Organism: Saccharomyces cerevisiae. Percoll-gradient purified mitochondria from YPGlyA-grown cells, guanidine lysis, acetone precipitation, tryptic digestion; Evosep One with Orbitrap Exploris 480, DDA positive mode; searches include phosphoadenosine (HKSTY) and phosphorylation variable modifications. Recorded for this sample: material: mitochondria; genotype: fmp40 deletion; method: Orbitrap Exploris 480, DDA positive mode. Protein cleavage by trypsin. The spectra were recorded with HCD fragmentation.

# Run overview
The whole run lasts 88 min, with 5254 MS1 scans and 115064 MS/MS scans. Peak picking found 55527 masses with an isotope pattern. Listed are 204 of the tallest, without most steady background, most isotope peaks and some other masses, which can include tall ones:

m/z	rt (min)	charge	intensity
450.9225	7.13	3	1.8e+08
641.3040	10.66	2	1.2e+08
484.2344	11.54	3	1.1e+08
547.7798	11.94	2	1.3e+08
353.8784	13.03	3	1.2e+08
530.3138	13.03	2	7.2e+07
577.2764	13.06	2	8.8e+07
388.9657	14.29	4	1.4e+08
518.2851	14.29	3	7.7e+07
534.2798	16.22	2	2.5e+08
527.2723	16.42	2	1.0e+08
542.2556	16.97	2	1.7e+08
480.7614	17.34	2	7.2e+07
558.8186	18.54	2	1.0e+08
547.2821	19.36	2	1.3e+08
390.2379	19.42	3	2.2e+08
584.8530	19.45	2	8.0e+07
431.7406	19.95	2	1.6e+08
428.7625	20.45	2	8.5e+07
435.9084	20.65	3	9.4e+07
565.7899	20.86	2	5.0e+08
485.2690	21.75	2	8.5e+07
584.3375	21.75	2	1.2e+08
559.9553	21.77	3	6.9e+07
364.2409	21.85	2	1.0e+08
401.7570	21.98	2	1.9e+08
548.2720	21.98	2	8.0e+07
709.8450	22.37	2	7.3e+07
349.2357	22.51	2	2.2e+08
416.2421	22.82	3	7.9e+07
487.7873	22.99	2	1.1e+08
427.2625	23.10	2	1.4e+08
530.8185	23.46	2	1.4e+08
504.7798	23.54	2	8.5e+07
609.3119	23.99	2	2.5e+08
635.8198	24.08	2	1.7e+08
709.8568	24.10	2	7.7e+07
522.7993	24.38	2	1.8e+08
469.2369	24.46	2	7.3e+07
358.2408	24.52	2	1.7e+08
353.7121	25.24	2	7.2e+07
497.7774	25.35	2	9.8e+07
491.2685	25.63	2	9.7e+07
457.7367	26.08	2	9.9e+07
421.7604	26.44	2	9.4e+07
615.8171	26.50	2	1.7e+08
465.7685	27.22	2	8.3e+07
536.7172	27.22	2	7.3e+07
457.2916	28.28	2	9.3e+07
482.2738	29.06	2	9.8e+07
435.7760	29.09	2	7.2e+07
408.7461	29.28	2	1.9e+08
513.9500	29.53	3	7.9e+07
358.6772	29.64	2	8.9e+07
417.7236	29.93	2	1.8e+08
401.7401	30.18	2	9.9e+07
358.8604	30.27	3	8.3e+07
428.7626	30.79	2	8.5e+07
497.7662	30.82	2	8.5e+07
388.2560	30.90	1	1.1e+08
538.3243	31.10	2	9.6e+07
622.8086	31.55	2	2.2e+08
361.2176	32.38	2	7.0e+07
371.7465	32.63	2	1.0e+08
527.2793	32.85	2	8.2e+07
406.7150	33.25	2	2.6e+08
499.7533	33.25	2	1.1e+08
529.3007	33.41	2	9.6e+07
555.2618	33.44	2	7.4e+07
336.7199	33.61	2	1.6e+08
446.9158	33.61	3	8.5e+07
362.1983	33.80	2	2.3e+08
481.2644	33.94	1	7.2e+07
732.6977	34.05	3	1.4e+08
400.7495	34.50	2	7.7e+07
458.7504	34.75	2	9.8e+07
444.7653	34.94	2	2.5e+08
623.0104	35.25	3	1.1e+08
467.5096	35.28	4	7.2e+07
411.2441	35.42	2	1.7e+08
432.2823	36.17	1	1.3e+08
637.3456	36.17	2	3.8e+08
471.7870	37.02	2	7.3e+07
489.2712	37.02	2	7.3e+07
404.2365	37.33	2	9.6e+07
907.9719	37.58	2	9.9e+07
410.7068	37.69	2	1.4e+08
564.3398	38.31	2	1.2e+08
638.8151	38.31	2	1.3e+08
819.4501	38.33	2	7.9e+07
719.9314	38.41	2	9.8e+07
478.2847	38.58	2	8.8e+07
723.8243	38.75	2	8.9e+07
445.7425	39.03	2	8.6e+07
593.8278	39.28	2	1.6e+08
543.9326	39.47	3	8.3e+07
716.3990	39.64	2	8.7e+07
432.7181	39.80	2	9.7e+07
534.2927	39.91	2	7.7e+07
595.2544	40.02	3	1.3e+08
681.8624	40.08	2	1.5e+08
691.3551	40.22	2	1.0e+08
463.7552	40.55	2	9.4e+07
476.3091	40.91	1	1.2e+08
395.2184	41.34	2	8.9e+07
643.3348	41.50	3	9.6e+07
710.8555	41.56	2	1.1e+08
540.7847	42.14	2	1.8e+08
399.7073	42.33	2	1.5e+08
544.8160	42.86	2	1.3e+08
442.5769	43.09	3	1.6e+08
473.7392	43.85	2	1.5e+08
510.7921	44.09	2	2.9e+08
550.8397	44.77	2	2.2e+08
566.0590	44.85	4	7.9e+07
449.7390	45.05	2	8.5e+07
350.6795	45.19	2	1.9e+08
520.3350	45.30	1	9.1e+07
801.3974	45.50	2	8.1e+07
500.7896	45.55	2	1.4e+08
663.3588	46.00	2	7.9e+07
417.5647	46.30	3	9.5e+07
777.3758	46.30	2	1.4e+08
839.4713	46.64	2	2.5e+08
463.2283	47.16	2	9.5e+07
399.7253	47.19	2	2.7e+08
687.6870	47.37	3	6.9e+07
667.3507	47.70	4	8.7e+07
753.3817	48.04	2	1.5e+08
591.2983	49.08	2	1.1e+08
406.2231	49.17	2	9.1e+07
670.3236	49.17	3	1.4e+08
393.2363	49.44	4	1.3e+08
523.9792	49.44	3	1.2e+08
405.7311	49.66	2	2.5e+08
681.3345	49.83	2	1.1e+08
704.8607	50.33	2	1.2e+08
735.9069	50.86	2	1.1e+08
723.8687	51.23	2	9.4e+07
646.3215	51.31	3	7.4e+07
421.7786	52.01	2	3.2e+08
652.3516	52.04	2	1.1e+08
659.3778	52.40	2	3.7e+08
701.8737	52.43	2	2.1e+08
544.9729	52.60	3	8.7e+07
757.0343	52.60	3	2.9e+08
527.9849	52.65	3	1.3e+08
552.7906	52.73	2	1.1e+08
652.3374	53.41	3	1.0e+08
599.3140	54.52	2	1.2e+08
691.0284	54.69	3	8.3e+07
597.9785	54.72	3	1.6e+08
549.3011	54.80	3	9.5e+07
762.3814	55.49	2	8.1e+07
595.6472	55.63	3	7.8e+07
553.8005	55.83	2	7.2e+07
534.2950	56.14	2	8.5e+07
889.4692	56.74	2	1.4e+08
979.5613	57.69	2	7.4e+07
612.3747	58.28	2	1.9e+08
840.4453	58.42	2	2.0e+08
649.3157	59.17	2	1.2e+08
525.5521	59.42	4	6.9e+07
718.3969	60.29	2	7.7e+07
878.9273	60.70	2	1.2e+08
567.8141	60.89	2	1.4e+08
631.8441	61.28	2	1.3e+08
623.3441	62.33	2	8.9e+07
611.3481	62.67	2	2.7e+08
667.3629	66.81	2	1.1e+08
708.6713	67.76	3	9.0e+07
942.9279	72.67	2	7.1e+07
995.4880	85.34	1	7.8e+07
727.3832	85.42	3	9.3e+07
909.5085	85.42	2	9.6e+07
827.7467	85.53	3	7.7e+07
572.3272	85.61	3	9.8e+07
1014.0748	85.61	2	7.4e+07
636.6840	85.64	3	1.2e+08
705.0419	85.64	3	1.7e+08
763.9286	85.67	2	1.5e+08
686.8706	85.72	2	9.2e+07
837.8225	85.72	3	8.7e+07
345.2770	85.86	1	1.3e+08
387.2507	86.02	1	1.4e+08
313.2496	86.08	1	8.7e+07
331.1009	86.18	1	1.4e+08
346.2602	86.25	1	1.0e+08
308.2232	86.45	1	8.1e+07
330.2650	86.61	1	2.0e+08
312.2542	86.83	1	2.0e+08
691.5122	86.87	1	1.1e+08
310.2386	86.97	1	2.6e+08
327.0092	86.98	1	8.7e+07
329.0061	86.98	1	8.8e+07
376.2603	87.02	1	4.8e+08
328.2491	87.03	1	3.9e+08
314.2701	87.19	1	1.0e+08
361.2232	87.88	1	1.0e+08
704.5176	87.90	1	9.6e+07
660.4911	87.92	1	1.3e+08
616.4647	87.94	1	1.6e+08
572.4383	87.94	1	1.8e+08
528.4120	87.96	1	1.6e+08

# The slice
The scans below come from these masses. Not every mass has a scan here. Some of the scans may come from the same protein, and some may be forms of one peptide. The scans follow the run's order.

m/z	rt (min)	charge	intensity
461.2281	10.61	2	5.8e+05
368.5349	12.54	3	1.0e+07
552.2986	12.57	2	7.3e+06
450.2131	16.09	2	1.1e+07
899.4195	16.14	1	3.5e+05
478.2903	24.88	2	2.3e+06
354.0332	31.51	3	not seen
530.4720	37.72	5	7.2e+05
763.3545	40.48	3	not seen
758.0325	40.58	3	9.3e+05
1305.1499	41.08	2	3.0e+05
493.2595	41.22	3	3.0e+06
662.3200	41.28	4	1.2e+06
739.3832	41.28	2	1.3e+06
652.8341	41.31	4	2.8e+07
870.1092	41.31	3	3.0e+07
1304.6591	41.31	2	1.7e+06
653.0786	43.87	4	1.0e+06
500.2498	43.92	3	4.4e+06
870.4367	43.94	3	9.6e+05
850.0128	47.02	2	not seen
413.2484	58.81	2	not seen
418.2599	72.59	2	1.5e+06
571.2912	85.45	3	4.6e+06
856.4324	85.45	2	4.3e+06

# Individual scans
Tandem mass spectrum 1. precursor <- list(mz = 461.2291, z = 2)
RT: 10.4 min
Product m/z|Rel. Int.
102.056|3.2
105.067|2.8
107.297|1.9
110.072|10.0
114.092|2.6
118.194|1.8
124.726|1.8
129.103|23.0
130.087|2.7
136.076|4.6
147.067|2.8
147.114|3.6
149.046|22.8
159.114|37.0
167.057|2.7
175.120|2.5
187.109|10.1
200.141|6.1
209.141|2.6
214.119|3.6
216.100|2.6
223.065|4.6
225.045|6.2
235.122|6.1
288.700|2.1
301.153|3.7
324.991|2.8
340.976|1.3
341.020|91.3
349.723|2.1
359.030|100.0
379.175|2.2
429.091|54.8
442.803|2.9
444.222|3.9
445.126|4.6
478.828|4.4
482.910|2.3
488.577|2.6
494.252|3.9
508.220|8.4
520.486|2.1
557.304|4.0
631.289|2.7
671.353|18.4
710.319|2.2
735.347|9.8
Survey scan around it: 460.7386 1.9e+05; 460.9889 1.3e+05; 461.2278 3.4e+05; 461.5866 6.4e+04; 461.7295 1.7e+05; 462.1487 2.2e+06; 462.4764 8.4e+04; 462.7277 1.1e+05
Sequence: SVNIEM(ox)GR
ID confidence: highly likely
Fragment annotation: 175.120: y1+, 379.175: y3+, 508.220: y4+, 735.347: y6+, 187.109: b2+, 301.153: b3+, 444.222: y4-CH4SO+, 557.304: y5-CH4SO+, 671.353: y6-CH4SO+, 159.114: a2+, 102.056: immonium E

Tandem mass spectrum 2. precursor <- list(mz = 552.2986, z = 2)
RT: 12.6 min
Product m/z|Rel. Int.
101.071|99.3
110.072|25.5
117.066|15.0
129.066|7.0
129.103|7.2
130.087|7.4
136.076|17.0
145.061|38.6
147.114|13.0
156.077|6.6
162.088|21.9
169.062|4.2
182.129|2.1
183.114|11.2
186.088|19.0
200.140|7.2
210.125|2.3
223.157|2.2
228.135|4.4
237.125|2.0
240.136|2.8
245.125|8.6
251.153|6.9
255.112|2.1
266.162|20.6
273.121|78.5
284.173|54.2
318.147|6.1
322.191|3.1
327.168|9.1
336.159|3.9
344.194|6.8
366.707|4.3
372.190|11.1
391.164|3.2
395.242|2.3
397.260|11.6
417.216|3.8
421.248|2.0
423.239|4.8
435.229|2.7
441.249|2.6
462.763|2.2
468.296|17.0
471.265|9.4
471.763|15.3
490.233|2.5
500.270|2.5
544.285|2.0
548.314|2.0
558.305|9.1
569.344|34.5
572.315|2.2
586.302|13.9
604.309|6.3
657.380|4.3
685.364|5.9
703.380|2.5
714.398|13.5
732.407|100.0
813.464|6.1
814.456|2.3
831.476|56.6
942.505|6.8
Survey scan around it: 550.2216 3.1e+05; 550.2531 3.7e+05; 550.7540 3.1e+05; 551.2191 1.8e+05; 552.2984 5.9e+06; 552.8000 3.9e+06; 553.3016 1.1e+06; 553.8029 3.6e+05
Sequence: SGQVYTALHK
ID confidence: almost certain
Fragment annotation: 147.114: y1+, 284.173: y2+, 397.260: y3+, 468.296: y4+, 569.344: y5+, 732.407: y6+, 366.707: y6++, 831.476: y7+, 145.061: b2+, 273.121: b3+, 372.190: b4+, 129.103: y1-H2O+, 130.087: y1-NH3+, 266.162: y2-H2O+, 714.398: y6-H2O+, 813.464: y7-H2O+, 814.456: y7-NH3+, 942.505: y8-NH3+, 471.265: y8-H2O++, 500.270: y9-NH3++, 255.112: b3-H2O+, 117.066: a2+, 245.125: a3+, 344.194: a4+, 186.088: internal-GQ, 200.140: internal-QV-CO, 223.157: internal-LH-CO, 228.135: internal-QV, 251.153: internal-LH, 318.147: internal-YTA-H2O, 322.191: internal-ALH, 336.159: internal-YTA, 423.239: internal-TALH, 435.229: internal-VYTA, 101.071: immonium Q, 110.072: immonium H, 136.076: immonium Y

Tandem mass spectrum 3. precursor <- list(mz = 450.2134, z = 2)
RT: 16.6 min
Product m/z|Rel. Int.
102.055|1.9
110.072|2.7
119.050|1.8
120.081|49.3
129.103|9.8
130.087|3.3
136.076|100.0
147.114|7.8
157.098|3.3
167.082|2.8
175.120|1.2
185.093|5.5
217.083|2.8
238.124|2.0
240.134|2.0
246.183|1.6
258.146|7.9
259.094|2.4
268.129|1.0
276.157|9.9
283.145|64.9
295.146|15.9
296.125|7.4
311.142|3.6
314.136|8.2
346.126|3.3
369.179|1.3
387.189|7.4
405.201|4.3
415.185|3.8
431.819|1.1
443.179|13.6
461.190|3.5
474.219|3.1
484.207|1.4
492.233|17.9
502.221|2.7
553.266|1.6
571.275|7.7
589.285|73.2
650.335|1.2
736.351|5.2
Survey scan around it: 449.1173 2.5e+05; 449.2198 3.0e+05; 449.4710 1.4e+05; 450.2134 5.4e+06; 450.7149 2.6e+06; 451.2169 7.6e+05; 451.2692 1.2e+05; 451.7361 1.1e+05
Sequence: YFPSEEK
ID confidence: almost certain
Fragment annotation: 147.114: y1+, 276.157: y2+, 405.201: y3+, 492.233: y4+, 589.285: y5+, 295.146: y5++, 736.351: y6+, 311.142: b2+, 129.103: y1-H2O+, 130.087: y1-NH3+, 258.146: y2-H2O+, 387.189: y3-H2O+, 474.219: y4-H2O+, 571.275: y5-H2O+, 283.145: a2+, 157.098: internal-PS-CO, 167.082: internal-PS-H2O, 185.093: internal-PS, 217.083: internal-SE, 259.094: internal-EE, 296.125: internal-PSE-H2O, 314.136: internal-PSE, 346.126: internal-SEE, 443.179: internal-PSEE, 102.055: immonium E, 120.081: immonium F, 136.076: immonium Y

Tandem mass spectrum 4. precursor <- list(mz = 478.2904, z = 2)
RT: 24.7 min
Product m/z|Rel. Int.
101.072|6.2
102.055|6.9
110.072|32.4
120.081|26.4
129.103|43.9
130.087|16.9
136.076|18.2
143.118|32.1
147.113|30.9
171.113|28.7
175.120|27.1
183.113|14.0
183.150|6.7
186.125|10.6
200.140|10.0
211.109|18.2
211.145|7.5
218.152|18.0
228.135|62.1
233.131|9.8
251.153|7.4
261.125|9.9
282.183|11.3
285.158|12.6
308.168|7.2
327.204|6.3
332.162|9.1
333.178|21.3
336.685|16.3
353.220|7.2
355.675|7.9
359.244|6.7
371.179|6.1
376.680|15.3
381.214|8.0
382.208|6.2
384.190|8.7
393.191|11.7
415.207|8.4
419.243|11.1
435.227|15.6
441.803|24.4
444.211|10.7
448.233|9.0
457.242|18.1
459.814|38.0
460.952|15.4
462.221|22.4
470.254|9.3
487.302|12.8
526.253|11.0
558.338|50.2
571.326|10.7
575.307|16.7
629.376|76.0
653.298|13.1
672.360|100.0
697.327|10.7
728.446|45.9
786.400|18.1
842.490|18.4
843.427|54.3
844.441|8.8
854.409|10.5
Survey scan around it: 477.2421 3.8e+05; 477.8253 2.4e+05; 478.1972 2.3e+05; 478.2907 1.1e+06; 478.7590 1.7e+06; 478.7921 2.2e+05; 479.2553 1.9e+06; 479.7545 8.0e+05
Sequence: LNVAAQAIR
ID confidence: almost certain
Fragment annotation: 175.120: y1+, 359.244: y3+, 487.302: y4+, 558.338: y5+, 629.376: y6+, 728.446: y7+, 842.490: y8+, 228.135: b2+, 327.204: b3+, 211.109: b2-NH3+, 381.214: b4-NH3+, 200.140: a2+, 285.158: internal-NVA, 101.072: immonium Q

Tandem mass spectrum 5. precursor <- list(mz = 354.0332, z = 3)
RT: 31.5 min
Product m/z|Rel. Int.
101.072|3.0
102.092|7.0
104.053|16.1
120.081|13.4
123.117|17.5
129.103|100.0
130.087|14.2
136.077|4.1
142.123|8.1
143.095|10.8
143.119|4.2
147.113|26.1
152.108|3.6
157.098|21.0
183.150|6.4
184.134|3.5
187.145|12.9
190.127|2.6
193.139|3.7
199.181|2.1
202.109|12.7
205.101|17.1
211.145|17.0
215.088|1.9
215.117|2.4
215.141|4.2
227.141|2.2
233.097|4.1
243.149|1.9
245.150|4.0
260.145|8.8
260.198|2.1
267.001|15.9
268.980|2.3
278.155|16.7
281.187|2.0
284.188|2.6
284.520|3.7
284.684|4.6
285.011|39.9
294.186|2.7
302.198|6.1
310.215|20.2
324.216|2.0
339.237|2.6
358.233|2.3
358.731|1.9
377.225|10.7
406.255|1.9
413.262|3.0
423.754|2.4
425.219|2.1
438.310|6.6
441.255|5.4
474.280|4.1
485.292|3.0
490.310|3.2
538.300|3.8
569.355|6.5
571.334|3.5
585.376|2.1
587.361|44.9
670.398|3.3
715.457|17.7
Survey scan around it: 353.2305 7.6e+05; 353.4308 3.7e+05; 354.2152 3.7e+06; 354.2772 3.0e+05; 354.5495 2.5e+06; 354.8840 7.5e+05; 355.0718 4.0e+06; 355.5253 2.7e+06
Sequence: not identified

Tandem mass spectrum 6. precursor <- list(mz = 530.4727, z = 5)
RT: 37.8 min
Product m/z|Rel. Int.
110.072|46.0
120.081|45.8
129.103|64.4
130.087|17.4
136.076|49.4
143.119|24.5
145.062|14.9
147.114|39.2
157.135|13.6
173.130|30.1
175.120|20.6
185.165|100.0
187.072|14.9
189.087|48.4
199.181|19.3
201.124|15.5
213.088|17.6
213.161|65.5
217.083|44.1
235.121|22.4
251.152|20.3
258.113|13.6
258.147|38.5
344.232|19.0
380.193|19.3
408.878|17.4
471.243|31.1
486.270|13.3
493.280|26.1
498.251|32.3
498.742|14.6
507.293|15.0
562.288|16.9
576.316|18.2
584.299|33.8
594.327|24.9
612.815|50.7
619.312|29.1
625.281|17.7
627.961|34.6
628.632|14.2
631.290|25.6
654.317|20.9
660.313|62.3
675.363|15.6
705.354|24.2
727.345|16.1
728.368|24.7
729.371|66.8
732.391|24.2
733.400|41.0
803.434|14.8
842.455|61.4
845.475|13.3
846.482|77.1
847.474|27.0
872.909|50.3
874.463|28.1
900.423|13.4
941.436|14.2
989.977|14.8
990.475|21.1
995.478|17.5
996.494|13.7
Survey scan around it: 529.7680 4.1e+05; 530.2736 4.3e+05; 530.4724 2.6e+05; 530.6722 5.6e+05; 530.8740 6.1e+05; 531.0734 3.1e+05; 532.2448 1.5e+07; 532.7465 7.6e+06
Sequence: SGLVLSLPHGYDGQGPEHSSGRLER
ID confidence: highly likely
Fragment annotation: 175.120: y1+, 584.299: y10++, 612.815: y11++, 408.878: y11+++, 705.354: y13++, 872.909: y16++, 941.436: y17++, 627.961: y17+++, 989.977: y18++, 660.313: y18+++, 145.062: b2+, 258.147: b3+, 110.072: immonium H, 136.076: immonium Y, 990.475: y18++ M+1

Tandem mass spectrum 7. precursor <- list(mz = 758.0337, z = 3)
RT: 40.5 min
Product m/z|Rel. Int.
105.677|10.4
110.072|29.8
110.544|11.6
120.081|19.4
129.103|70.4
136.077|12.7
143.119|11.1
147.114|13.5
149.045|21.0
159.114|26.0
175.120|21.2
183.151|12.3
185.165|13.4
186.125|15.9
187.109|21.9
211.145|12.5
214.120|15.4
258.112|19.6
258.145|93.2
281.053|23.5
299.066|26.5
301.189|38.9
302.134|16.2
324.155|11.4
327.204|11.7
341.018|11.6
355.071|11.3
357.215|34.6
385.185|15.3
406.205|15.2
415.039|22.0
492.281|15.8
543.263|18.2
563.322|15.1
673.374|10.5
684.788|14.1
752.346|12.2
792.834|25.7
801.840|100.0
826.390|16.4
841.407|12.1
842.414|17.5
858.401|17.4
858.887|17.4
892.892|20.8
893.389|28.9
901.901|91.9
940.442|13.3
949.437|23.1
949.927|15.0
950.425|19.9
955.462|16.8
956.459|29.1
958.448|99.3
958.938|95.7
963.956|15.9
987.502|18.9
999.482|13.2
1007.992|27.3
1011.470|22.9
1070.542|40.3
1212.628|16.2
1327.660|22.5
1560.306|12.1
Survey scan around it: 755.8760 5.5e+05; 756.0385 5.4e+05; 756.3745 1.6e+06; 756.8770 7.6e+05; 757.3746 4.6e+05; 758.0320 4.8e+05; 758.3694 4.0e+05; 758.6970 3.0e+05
Compared with scan 6, the neutral mass is about 376.25 Da lighter. Shared peaks include that scan's b3+ and y1+. Shifted by that mass, divided by the ion's charge: scan 6's y16++ to 684.788 (y13++ here), y18++ to 801.840 (y15++ here).
Sequence: SGLVLSLPHGYDGQGPEHSSGR plus a sodium ion in place of a proton (+21.982 Da), site not determined
ID confidence: highly likely
Fragment annotation: 175.120: y1+, 406.205: y4+, 543.263: y5+, 385.185: y7++, 826.390: y8+, 1011.470: y10+, 684.788: y13++, 801.840: y15++, 901.901: y17++, 958.448: y18++, 1007.992: y19++, 258.145: b3+, 357.215: b4+, 792.834: y15-H2O++, 892.892: y17-H2O++, 893.389: y17-NH3++, 949.437: y18-H2O++, 949.927: y18-NH3++, 999.482: y19-NH3++, 752.346: precursor-NH3+++, 183.151: internal-LP-CO, 211.145: internal-LP, 110.072: immonium H, 136.077: immonium Y, 950.425: y18-NH3++ M+1

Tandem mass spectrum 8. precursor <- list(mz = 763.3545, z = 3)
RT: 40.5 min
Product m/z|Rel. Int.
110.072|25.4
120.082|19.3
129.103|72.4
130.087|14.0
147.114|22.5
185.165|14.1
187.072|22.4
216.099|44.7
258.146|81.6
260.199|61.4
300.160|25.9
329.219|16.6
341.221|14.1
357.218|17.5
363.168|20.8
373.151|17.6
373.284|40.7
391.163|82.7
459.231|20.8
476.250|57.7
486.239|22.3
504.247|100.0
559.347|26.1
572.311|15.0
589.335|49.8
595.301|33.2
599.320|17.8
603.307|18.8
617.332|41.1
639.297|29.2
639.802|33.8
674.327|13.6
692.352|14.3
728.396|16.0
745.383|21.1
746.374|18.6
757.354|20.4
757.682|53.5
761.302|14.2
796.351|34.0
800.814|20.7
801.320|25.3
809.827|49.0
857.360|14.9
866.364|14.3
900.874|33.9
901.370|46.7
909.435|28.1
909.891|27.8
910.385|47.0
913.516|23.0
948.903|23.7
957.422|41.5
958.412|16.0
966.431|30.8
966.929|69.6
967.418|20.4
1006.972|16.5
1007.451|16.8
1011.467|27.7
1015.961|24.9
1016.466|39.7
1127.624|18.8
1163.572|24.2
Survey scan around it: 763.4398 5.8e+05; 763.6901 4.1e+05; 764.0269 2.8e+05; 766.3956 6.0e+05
Sequence: SGLVLSLPHGYDGQGPEHSSGR plus a calcium ion in place of two protons (+37.947 Da), site not determined
ID confidence: about even
Fragment annotation: 1011.467: y10+, 761.302: y14++, 809.827: y15++, 866.364: y16++, 909.891: y17++, 966.431: y18++, 1015.961: y19++, 258.146: b3+, 357.218: b4+, 639.297: b12++, 800.814: y15-H2O++, 801.320: y15-NH3++, 857.360: y16-H2O++, 900.874: y17-H2O++, 901.370: y17-NH3++, 957.422: y18-H2O++, 1006.972: y19-H2O++, 1007.451: y19-NH3++, 329.219: a4+, 757.354: precursor-H2O+++, 757.682: precursor-NH3+++, 110.072: immonium H, 639.802: b12++ M+1, 910.385: y17++ M+1, 966.929: y18++ M+1, 1016.466: y19++ M+1

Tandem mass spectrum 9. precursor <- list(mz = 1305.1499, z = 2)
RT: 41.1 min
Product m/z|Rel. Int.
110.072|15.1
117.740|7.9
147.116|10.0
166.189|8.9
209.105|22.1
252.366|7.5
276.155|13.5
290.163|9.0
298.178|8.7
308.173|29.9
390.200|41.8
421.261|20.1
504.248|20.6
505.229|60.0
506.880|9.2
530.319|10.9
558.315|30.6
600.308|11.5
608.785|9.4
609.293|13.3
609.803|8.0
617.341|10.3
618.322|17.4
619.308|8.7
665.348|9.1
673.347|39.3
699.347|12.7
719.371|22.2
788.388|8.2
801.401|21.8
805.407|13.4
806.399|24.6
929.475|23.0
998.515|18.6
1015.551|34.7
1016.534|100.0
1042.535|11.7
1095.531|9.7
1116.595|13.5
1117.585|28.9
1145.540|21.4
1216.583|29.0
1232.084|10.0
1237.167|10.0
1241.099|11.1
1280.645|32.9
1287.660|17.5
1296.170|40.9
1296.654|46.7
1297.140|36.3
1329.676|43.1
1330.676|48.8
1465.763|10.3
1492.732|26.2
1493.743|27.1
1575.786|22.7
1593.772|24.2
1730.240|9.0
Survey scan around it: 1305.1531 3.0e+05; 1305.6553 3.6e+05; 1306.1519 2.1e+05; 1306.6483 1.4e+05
Sequence: HAVLHDQQSEAIYTPLSTLN(deam)NEK
ID confidence: highly likely
Fragment annotation: 147.116: y1+, 276.155: y2+, 390.200: y3+, 505.229: y4+, 618.322: y5+, 719.371: y6+, 806.399: y7+, 1016.534: y9+, 1117.585: y10+, 1280.645: y11+, 209.105: b2+, 308.173: b3+, 421.261: b4+, 558.315: b5+, 673.347: b6+, 801.401: b7+, 929.475: b8+, 1145.540: b10+, 1216.583: b11+, 608.785: b11++, 1329.676: b12+, 665.348: b12++, 1492.732: b13+, 1593.772: b14+, 1232.084: b22++, 600.308: y5-H2O+, 788.388: y7-H2O+, 998.515: y9-H2O+, 290.163: b3-H2O+, 1575.786: b14-H2O+, 1296.170: precursor-H2O++, 1296.654: precursor-NH3++, 298.178: internal-PLS, 110.072: immonium H, 1330.676: b12+ M+1, 1493.743: b13+ M+1

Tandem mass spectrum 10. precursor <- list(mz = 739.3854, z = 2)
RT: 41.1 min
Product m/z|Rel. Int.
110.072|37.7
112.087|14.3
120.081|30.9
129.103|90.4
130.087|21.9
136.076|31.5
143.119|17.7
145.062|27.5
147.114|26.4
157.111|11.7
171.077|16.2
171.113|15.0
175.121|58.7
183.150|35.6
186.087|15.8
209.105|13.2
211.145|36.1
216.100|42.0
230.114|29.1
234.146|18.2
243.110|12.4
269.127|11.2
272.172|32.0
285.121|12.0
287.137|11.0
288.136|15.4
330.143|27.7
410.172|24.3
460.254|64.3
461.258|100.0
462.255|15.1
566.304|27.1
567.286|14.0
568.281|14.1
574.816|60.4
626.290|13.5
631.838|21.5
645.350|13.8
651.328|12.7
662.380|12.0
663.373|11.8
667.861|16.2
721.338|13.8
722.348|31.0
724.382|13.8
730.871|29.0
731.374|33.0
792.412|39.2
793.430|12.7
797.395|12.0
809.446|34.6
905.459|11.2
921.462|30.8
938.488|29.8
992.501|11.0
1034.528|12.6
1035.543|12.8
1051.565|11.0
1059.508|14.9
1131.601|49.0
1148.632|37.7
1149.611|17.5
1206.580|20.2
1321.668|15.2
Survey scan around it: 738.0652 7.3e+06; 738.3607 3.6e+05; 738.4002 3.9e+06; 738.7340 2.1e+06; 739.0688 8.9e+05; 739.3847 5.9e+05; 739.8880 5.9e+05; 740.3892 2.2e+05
Sequence: SGANPLEFYARPR
ID confidence: almost certain
Fragment annotation: 175.121: y1+, 272.172: y2+, 662.380: y5+, 809.446: y6+, 938.488: y7+, 1051.565: y8+, 1148.632: y9+, 574.816: y9++, 631.838: y10++, 145.062: b2+, 216.100: b3+, 330.143: b4+, 1206.580: b11+, 157.111: y1-H2O+, 645.350: y5-NH3+, 792.412: y6-NH3+, 921.462: y7-NH3+, 1131.601: y9-NH3+, 566.304: y9-NH3++, 410.172: b5-NH3+, 730.871: precursor-NH3++, 183.150: internal-PL-CO, 186.087: internal-AN, 211.145: internal-PL, 243.110: internal-GAN, 112.087: immonium R-NH3, 120.081: immonium F, 136.076: immonium Y, 731.374: precursor-NH3++ M+1

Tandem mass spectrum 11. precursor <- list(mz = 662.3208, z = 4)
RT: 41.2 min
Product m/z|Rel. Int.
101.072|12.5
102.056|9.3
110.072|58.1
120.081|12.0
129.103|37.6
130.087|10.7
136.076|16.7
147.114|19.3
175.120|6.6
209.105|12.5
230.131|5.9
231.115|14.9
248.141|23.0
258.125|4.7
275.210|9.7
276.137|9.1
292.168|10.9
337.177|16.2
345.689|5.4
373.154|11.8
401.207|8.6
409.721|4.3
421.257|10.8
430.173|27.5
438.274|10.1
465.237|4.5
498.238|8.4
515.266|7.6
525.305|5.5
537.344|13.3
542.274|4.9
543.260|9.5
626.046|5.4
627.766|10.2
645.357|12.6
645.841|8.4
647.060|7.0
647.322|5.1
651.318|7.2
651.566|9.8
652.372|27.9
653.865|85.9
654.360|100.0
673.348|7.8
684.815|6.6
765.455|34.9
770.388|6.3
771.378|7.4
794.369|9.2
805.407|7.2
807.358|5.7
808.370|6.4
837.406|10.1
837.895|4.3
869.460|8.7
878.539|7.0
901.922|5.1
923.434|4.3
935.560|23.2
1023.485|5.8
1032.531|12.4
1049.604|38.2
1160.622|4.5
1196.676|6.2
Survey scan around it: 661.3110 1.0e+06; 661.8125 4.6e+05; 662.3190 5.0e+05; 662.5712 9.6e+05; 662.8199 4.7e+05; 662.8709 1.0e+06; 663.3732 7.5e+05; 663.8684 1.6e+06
Sequence: HAVLHDQQSEAIYTPLSTLNNEK + a calcium ion in place of two protons (+37.947 Da) (site open)
ID confidence: about even
Fragment annotation: 147.114: y1+, 805.407: y7+, 923.434: y16++, 209.105: b2+, 421.257: b4+, 673.348: b6+, 337.177: b6++, 401.207: b7++, 465.237: b8++, 627.766: b11++, 129.103: y1-H2O+, 130.087: y1-NH3+, 807.358: b14-H2O++, 101.072: immonium Q, 102.056: immonium E, 110.072: immonium H, 136.076: immonium Y

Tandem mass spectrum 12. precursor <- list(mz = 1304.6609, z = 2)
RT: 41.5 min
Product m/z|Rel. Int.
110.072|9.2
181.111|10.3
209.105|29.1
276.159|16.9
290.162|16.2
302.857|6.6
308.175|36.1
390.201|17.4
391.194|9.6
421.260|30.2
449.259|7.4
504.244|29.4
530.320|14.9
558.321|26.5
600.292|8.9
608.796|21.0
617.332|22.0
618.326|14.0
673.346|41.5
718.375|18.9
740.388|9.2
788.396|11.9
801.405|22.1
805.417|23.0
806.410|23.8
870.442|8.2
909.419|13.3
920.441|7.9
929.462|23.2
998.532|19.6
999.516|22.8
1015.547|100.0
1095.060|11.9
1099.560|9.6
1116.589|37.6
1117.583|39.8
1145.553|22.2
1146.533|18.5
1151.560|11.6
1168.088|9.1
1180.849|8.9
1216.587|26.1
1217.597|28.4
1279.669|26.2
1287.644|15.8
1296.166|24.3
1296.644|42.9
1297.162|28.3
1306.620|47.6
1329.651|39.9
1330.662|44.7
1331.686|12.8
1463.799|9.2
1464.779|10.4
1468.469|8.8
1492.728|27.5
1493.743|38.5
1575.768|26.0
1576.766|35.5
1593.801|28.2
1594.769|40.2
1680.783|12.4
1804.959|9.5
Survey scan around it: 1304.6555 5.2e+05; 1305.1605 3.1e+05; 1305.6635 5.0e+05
Relative to scan 9, the neutral mass is about 0.98 Da lighter. Shared peaks include scan 9's b10+, b11+, b11++, b12+, b13+, b14+, y2+ and y3+. Shifted by that mass: scan 9's y4+ to 504.244, y5+ to 617.332, y7+ to 805.417, y9+ to 1015.547, y10+ to 1116.589.
Sequence: HAVLHDQQSEAIYTPLSTLNNEK
ID confidence: almost certain
Fragment annotation: 276.159: y2+, 390.201: y3+, 504.244: y4+, 617.332: y5+, 718.375: y6+, 805.417: y7+, 1015.547: y9+, 1116.589: y10+, 1279.669: y11+, 1463.799: y13+, 209.105: b2+, 308.175: b3+, 421.260: b4+, 558.321: b5+, 673.346: b6+, 801.405: b7+, 929.462: b8+, 1145.553: b10+, 1216.587: b11+, 608.796: b11++, 1329.651: b12+, 1492.728: b13+, 1593.801: b14+, 600.292: y5-NH3+, 998.532: y9-NH3+, 1099.560: y10-NH3+, 290.162: b3-H2O+, 1575.768: b14-H2O+, 1576.766: b14-NH3+, 788.396: b14-H2O++, 181.111: a2+, 1296.166: precursor-NH3++, 110.072: immonium H, 1117.583: y10+ M+1, 1217.597: b11+ M+1, 1330.662: b12+ M+1, 1493.743: b13+ M+1

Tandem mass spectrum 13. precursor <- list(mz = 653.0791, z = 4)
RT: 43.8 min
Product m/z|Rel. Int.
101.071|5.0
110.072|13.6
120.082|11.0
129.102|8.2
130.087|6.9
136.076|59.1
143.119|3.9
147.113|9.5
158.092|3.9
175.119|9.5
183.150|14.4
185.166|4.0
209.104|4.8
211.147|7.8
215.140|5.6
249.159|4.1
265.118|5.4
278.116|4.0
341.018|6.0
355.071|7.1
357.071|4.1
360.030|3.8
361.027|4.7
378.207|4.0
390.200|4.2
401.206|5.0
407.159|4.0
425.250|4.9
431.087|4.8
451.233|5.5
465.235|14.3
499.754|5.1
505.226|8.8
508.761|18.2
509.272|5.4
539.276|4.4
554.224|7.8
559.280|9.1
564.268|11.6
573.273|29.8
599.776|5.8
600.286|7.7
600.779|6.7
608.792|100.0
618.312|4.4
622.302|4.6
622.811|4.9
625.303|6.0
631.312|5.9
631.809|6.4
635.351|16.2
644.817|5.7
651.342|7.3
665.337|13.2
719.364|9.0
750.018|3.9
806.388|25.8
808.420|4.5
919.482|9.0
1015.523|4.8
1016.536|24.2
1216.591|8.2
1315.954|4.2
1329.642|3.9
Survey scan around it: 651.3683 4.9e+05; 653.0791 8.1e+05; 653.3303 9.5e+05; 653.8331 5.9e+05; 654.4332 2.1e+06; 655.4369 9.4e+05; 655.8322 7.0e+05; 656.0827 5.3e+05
The same neutral mass as scan 9, at another charge, but 3 min later. Shared peaks include scan 9's b12++, y1+, y3+, y4+, y5+, y6+, y7+ and y9+.
Sequence: HAVLHDQQSEAIYTPLSTLN(deam)NEK
ID confidence: highly likely
Fragment annotation: 147.113: y1+, 390.200: y3+, 505.226: y4+, 618.312: y5+, 719.364: y6+, 806.388: y7+, 919.482: y8+, 1016.536: y9+, 508.761: y9++, 559.280: y10++, 209.104: b2+, 401.206: b7++, 465.235: b8++, 573.273: b10++, 1216.591: b11+, 608.792: b11++, 1329.642: b12+, 665.337: b12++, 564.268: b15+++, 129.102: y1-H2O+, 130.087: y1-NH3+, 451.233: y8-H2O++, 499.754: y9-H2O++, 631.809: y11-H2O++, 599.776: b11-H2O++, 600.286: b11-NH3++, 183.150: internal-PL-CO, 211.147: internal-PL, 215.140: internal-TL, 265.118: internal-YT, 101.071: immonium Q, 110.072: immonium H, 136.076: immonium Y

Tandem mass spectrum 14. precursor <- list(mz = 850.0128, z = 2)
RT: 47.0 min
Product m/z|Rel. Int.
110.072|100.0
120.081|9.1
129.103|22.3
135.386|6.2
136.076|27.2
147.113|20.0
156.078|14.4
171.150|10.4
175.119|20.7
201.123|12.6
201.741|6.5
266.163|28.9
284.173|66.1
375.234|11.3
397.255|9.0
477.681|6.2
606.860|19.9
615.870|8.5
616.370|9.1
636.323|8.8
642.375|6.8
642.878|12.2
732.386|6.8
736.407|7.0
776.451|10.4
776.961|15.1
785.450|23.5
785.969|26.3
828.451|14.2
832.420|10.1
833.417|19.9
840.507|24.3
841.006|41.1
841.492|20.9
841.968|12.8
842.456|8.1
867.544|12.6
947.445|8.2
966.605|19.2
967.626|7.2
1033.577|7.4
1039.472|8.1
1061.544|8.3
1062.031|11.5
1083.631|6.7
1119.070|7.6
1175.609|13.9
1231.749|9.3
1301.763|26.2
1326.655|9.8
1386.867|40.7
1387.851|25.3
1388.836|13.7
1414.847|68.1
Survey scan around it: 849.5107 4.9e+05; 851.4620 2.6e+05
Sequence: RLVLLSGQVYTALHK at M+1
ID confidence: highly likely
Fragment annotation: 147.113: y1+, 284.173: y2+, 397.255: y3+, 867.544: b8+, 966.605: b9+, 615.870: b11++, 1301.763: b12+, 1414.847: b13+, 776.451: b14++, 129.103: y1-H2O+, 266.163: y2-H2O+, 606.860: b11-H2O++, 642.375: b12-H2O++, 840.507: precursor-H2O++, 201.123: internal-LS, 110.072: immonium H, 136.076: immonium Y, 616.370: b11++ M+1, 642.878: b12-H2O++ M+1, 841.006: precursor-H2O++ M+1

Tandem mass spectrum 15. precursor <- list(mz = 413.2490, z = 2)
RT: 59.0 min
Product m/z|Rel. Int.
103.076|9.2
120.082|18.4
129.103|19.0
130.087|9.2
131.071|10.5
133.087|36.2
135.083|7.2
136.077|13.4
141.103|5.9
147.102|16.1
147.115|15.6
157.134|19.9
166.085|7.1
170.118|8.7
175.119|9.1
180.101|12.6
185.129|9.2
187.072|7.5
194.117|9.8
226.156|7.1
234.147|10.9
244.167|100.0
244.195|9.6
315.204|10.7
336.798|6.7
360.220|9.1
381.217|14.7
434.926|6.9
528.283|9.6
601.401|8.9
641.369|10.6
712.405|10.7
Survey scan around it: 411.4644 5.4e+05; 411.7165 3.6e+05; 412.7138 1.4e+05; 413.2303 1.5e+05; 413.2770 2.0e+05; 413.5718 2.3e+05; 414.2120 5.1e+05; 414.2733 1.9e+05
Sequence: LALFFSK
ID confidence: almost certain
Fragment annotation: 147.115: y1+, 234.147: y2+, 381.217: y3+, 528.283: y4+, 641.369: y5+, 712.405: y6+, 185.129: b2+, 129.103: y1-H2O+, 130.087: y1-NH3+, 157.134: a2+, 120.082: immonium F

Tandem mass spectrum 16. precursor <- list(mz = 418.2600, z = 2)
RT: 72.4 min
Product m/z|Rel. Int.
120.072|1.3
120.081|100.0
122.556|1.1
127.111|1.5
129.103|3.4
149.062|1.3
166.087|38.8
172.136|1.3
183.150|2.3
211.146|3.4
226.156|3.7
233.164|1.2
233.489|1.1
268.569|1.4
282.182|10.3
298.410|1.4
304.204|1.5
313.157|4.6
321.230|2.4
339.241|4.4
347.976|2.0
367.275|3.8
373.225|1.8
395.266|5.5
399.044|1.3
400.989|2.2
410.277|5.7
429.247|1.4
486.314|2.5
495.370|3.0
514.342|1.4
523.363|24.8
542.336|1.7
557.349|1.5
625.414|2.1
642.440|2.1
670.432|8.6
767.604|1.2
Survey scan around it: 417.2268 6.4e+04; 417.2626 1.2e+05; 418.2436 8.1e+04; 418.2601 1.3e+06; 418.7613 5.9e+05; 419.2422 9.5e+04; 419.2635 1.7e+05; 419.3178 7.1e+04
Sequence: KPLALFF
ID confidence: highly likely
Fragment annotation: 166.087: y1+, 313.157: y2+, 226.156: b2+, 339.241: b3+, 410.277: b4+, 523.363: b5+, 670.432: b6+, 321.230: b3-H2O+, 495.370: a5+, 642.440: a6+, 183.150: internal-PL-CO, 211.146: internal-PL, 282.182: internal-PLA, 395.266: internal-PLAL, 542.336: internal-PLALF, 120.081: immonium F

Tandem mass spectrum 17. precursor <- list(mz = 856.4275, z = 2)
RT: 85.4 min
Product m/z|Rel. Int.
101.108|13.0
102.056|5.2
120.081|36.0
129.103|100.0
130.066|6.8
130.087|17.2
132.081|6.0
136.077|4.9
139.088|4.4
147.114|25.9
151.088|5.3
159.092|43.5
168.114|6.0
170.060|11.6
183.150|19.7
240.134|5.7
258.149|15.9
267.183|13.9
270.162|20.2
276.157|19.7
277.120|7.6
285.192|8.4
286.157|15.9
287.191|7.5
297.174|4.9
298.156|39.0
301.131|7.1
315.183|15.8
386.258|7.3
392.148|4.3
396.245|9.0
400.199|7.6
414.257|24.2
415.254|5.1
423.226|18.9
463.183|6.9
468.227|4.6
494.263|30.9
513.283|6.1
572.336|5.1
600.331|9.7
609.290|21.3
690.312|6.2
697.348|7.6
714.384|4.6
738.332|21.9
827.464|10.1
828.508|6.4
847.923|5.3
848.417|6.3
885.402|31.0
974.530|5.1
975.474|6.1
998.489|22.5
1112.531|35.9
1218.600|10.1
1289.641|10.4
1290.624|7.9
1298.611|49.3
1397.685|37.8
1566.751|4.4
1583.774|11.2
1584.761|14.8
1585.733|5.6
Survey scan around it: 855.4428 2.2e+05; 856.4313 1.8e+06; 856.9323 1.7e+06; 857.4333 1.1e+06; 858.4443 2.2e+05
Sequence: KWVWNLFEDAFEK
ID confidence: highly likely
Fragment annotation: 147.114: y1+, 276.157: y2+, 423.226: y3+, 494.263: y4+, 609.290: y5+, 738.332: y6+, 885.402: y7+, 998.489: y8+, 1112.531: y9+, 1298.611: y10+, 1397.685: y11+, 1583.774: y12+, 315.183: b2+, 414.257: b3+, 600.331: b4+, 827.464: b6+, 974.530: b7+, 1218.600: b9+, 1289.641: b10+, 129.103: y1-H2O+, 130.087: y1-NH3+, 258.149: y2-H2O+, 297.174: b2-H2O+, 298.156: b2-NH3+, 396.245: b3-H2O+, 697.348: b5-NH3+, 101.108: a1+, 287.191: a2+, 386.258: a3+, 572.336: a4+, 847.923: precursor-NH3++, 277.120: internal-FE, 286.157: internal-WV, 301.131: internal-WN, 392.148: internal-FED, 400.199: internal-VWN, 463.183: internal-FEDA, 513.283: internal-VWNL, 102.056: immonium E, 120.081: immonium F, 159.092: immonium W, 848.417: precursor-NH3++ M+1

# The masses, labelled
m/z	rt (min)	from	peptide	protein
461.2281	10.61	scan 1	SVNIEM(ox)GR	RSM18
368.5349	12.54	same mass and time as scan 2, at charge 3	SGQVYTALHK	KGD1
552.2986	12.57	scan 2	SGQVYTALHK	KGD1
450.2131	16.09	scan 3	YFPSEEK	KGD1
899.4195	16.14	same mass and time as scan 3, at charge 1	YFPSEEK	KGD1
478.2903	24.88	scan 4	LNVAAQAIR	ATP15
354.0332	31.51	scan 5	not assigned	-
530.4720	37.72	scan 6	SGLVLSLPHGYDGQGPEHSSGRLER	KGD1
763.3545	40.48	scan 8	SGLVLSLPHGYDGQGPEHSSGR and a calcium ion in place of two protons (+37.947 Da), position not fixed by the fragments (only a guess)	KGD1, if the peptide is right
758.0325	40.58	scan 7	SGLVLSLPHGYDGQGPEHSSGR with a sodium ion in place of a proton (+21.982 Da) (unlocalised)	KGD1
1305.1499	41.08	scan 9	HAVLHDQQSEAIYTPLSTLN(deam)NEK	KGD1
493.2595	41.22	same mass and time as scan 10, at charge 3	SGANPLEFYARPR	RSM18
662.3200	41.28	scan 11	HAVLHDQQSEAIYTPLSTLNNEK + a calcium ion in place of two protons (+37.947 Da) (site open) (only a guess)	KGD1, if the peptide is right
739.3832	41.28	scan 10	SGANPLEFYARPR	RSM18
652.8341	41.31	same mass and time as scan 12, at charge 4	HAVLHDQQSEAIYTPLSTLNNEK	KGD1
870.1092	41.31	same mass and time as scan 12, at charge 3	HAVLHDQQSEAIYTPLSTLNNEK	KGD1
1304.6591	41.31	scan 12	HAVLHDQQSEAIYTPLSTLNNEK	KGD1
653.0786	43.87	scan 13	HAVLHDQQSEAIYTPLSTLN(deam)NEK	KGD1
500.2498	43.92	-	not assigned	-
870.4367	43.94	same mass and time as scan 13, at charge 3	HAVLHDQQSEAIYTPLSTLN(deam)NEK	KGD1
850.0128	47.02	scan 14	RLVLLSGQVYTALHK at M+1	KGD1
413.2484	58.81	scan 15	LALFFSK	KGD1
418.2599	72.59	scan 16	KPLALFF	KGD1
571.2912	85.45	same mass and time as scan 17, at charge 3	KWVWNLFEDAFEK	KGD1
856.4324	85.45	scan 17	KWVWNLFEDAFEK	KGD1

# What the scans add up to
- Scans 1 and 10: 2 peptides of Small ribosomal subunit protein bS18m (RSM18, P40033). These scans cover residues 27-34 and 85-97 of its 138 residues.
- Scans 2, 3, 6, 7, 9, 12, 13, 14, 15, 16 and 17: 9 peptides of 2-oxoglutarate dehydrogenase, mitochondrial (KGD1, P20967). These scans cover residues 555-567, 682-704, 767-791, 802-808, 843-851 and 892-906 of its 1014 residues. Scans 8 and 11 may belong here too.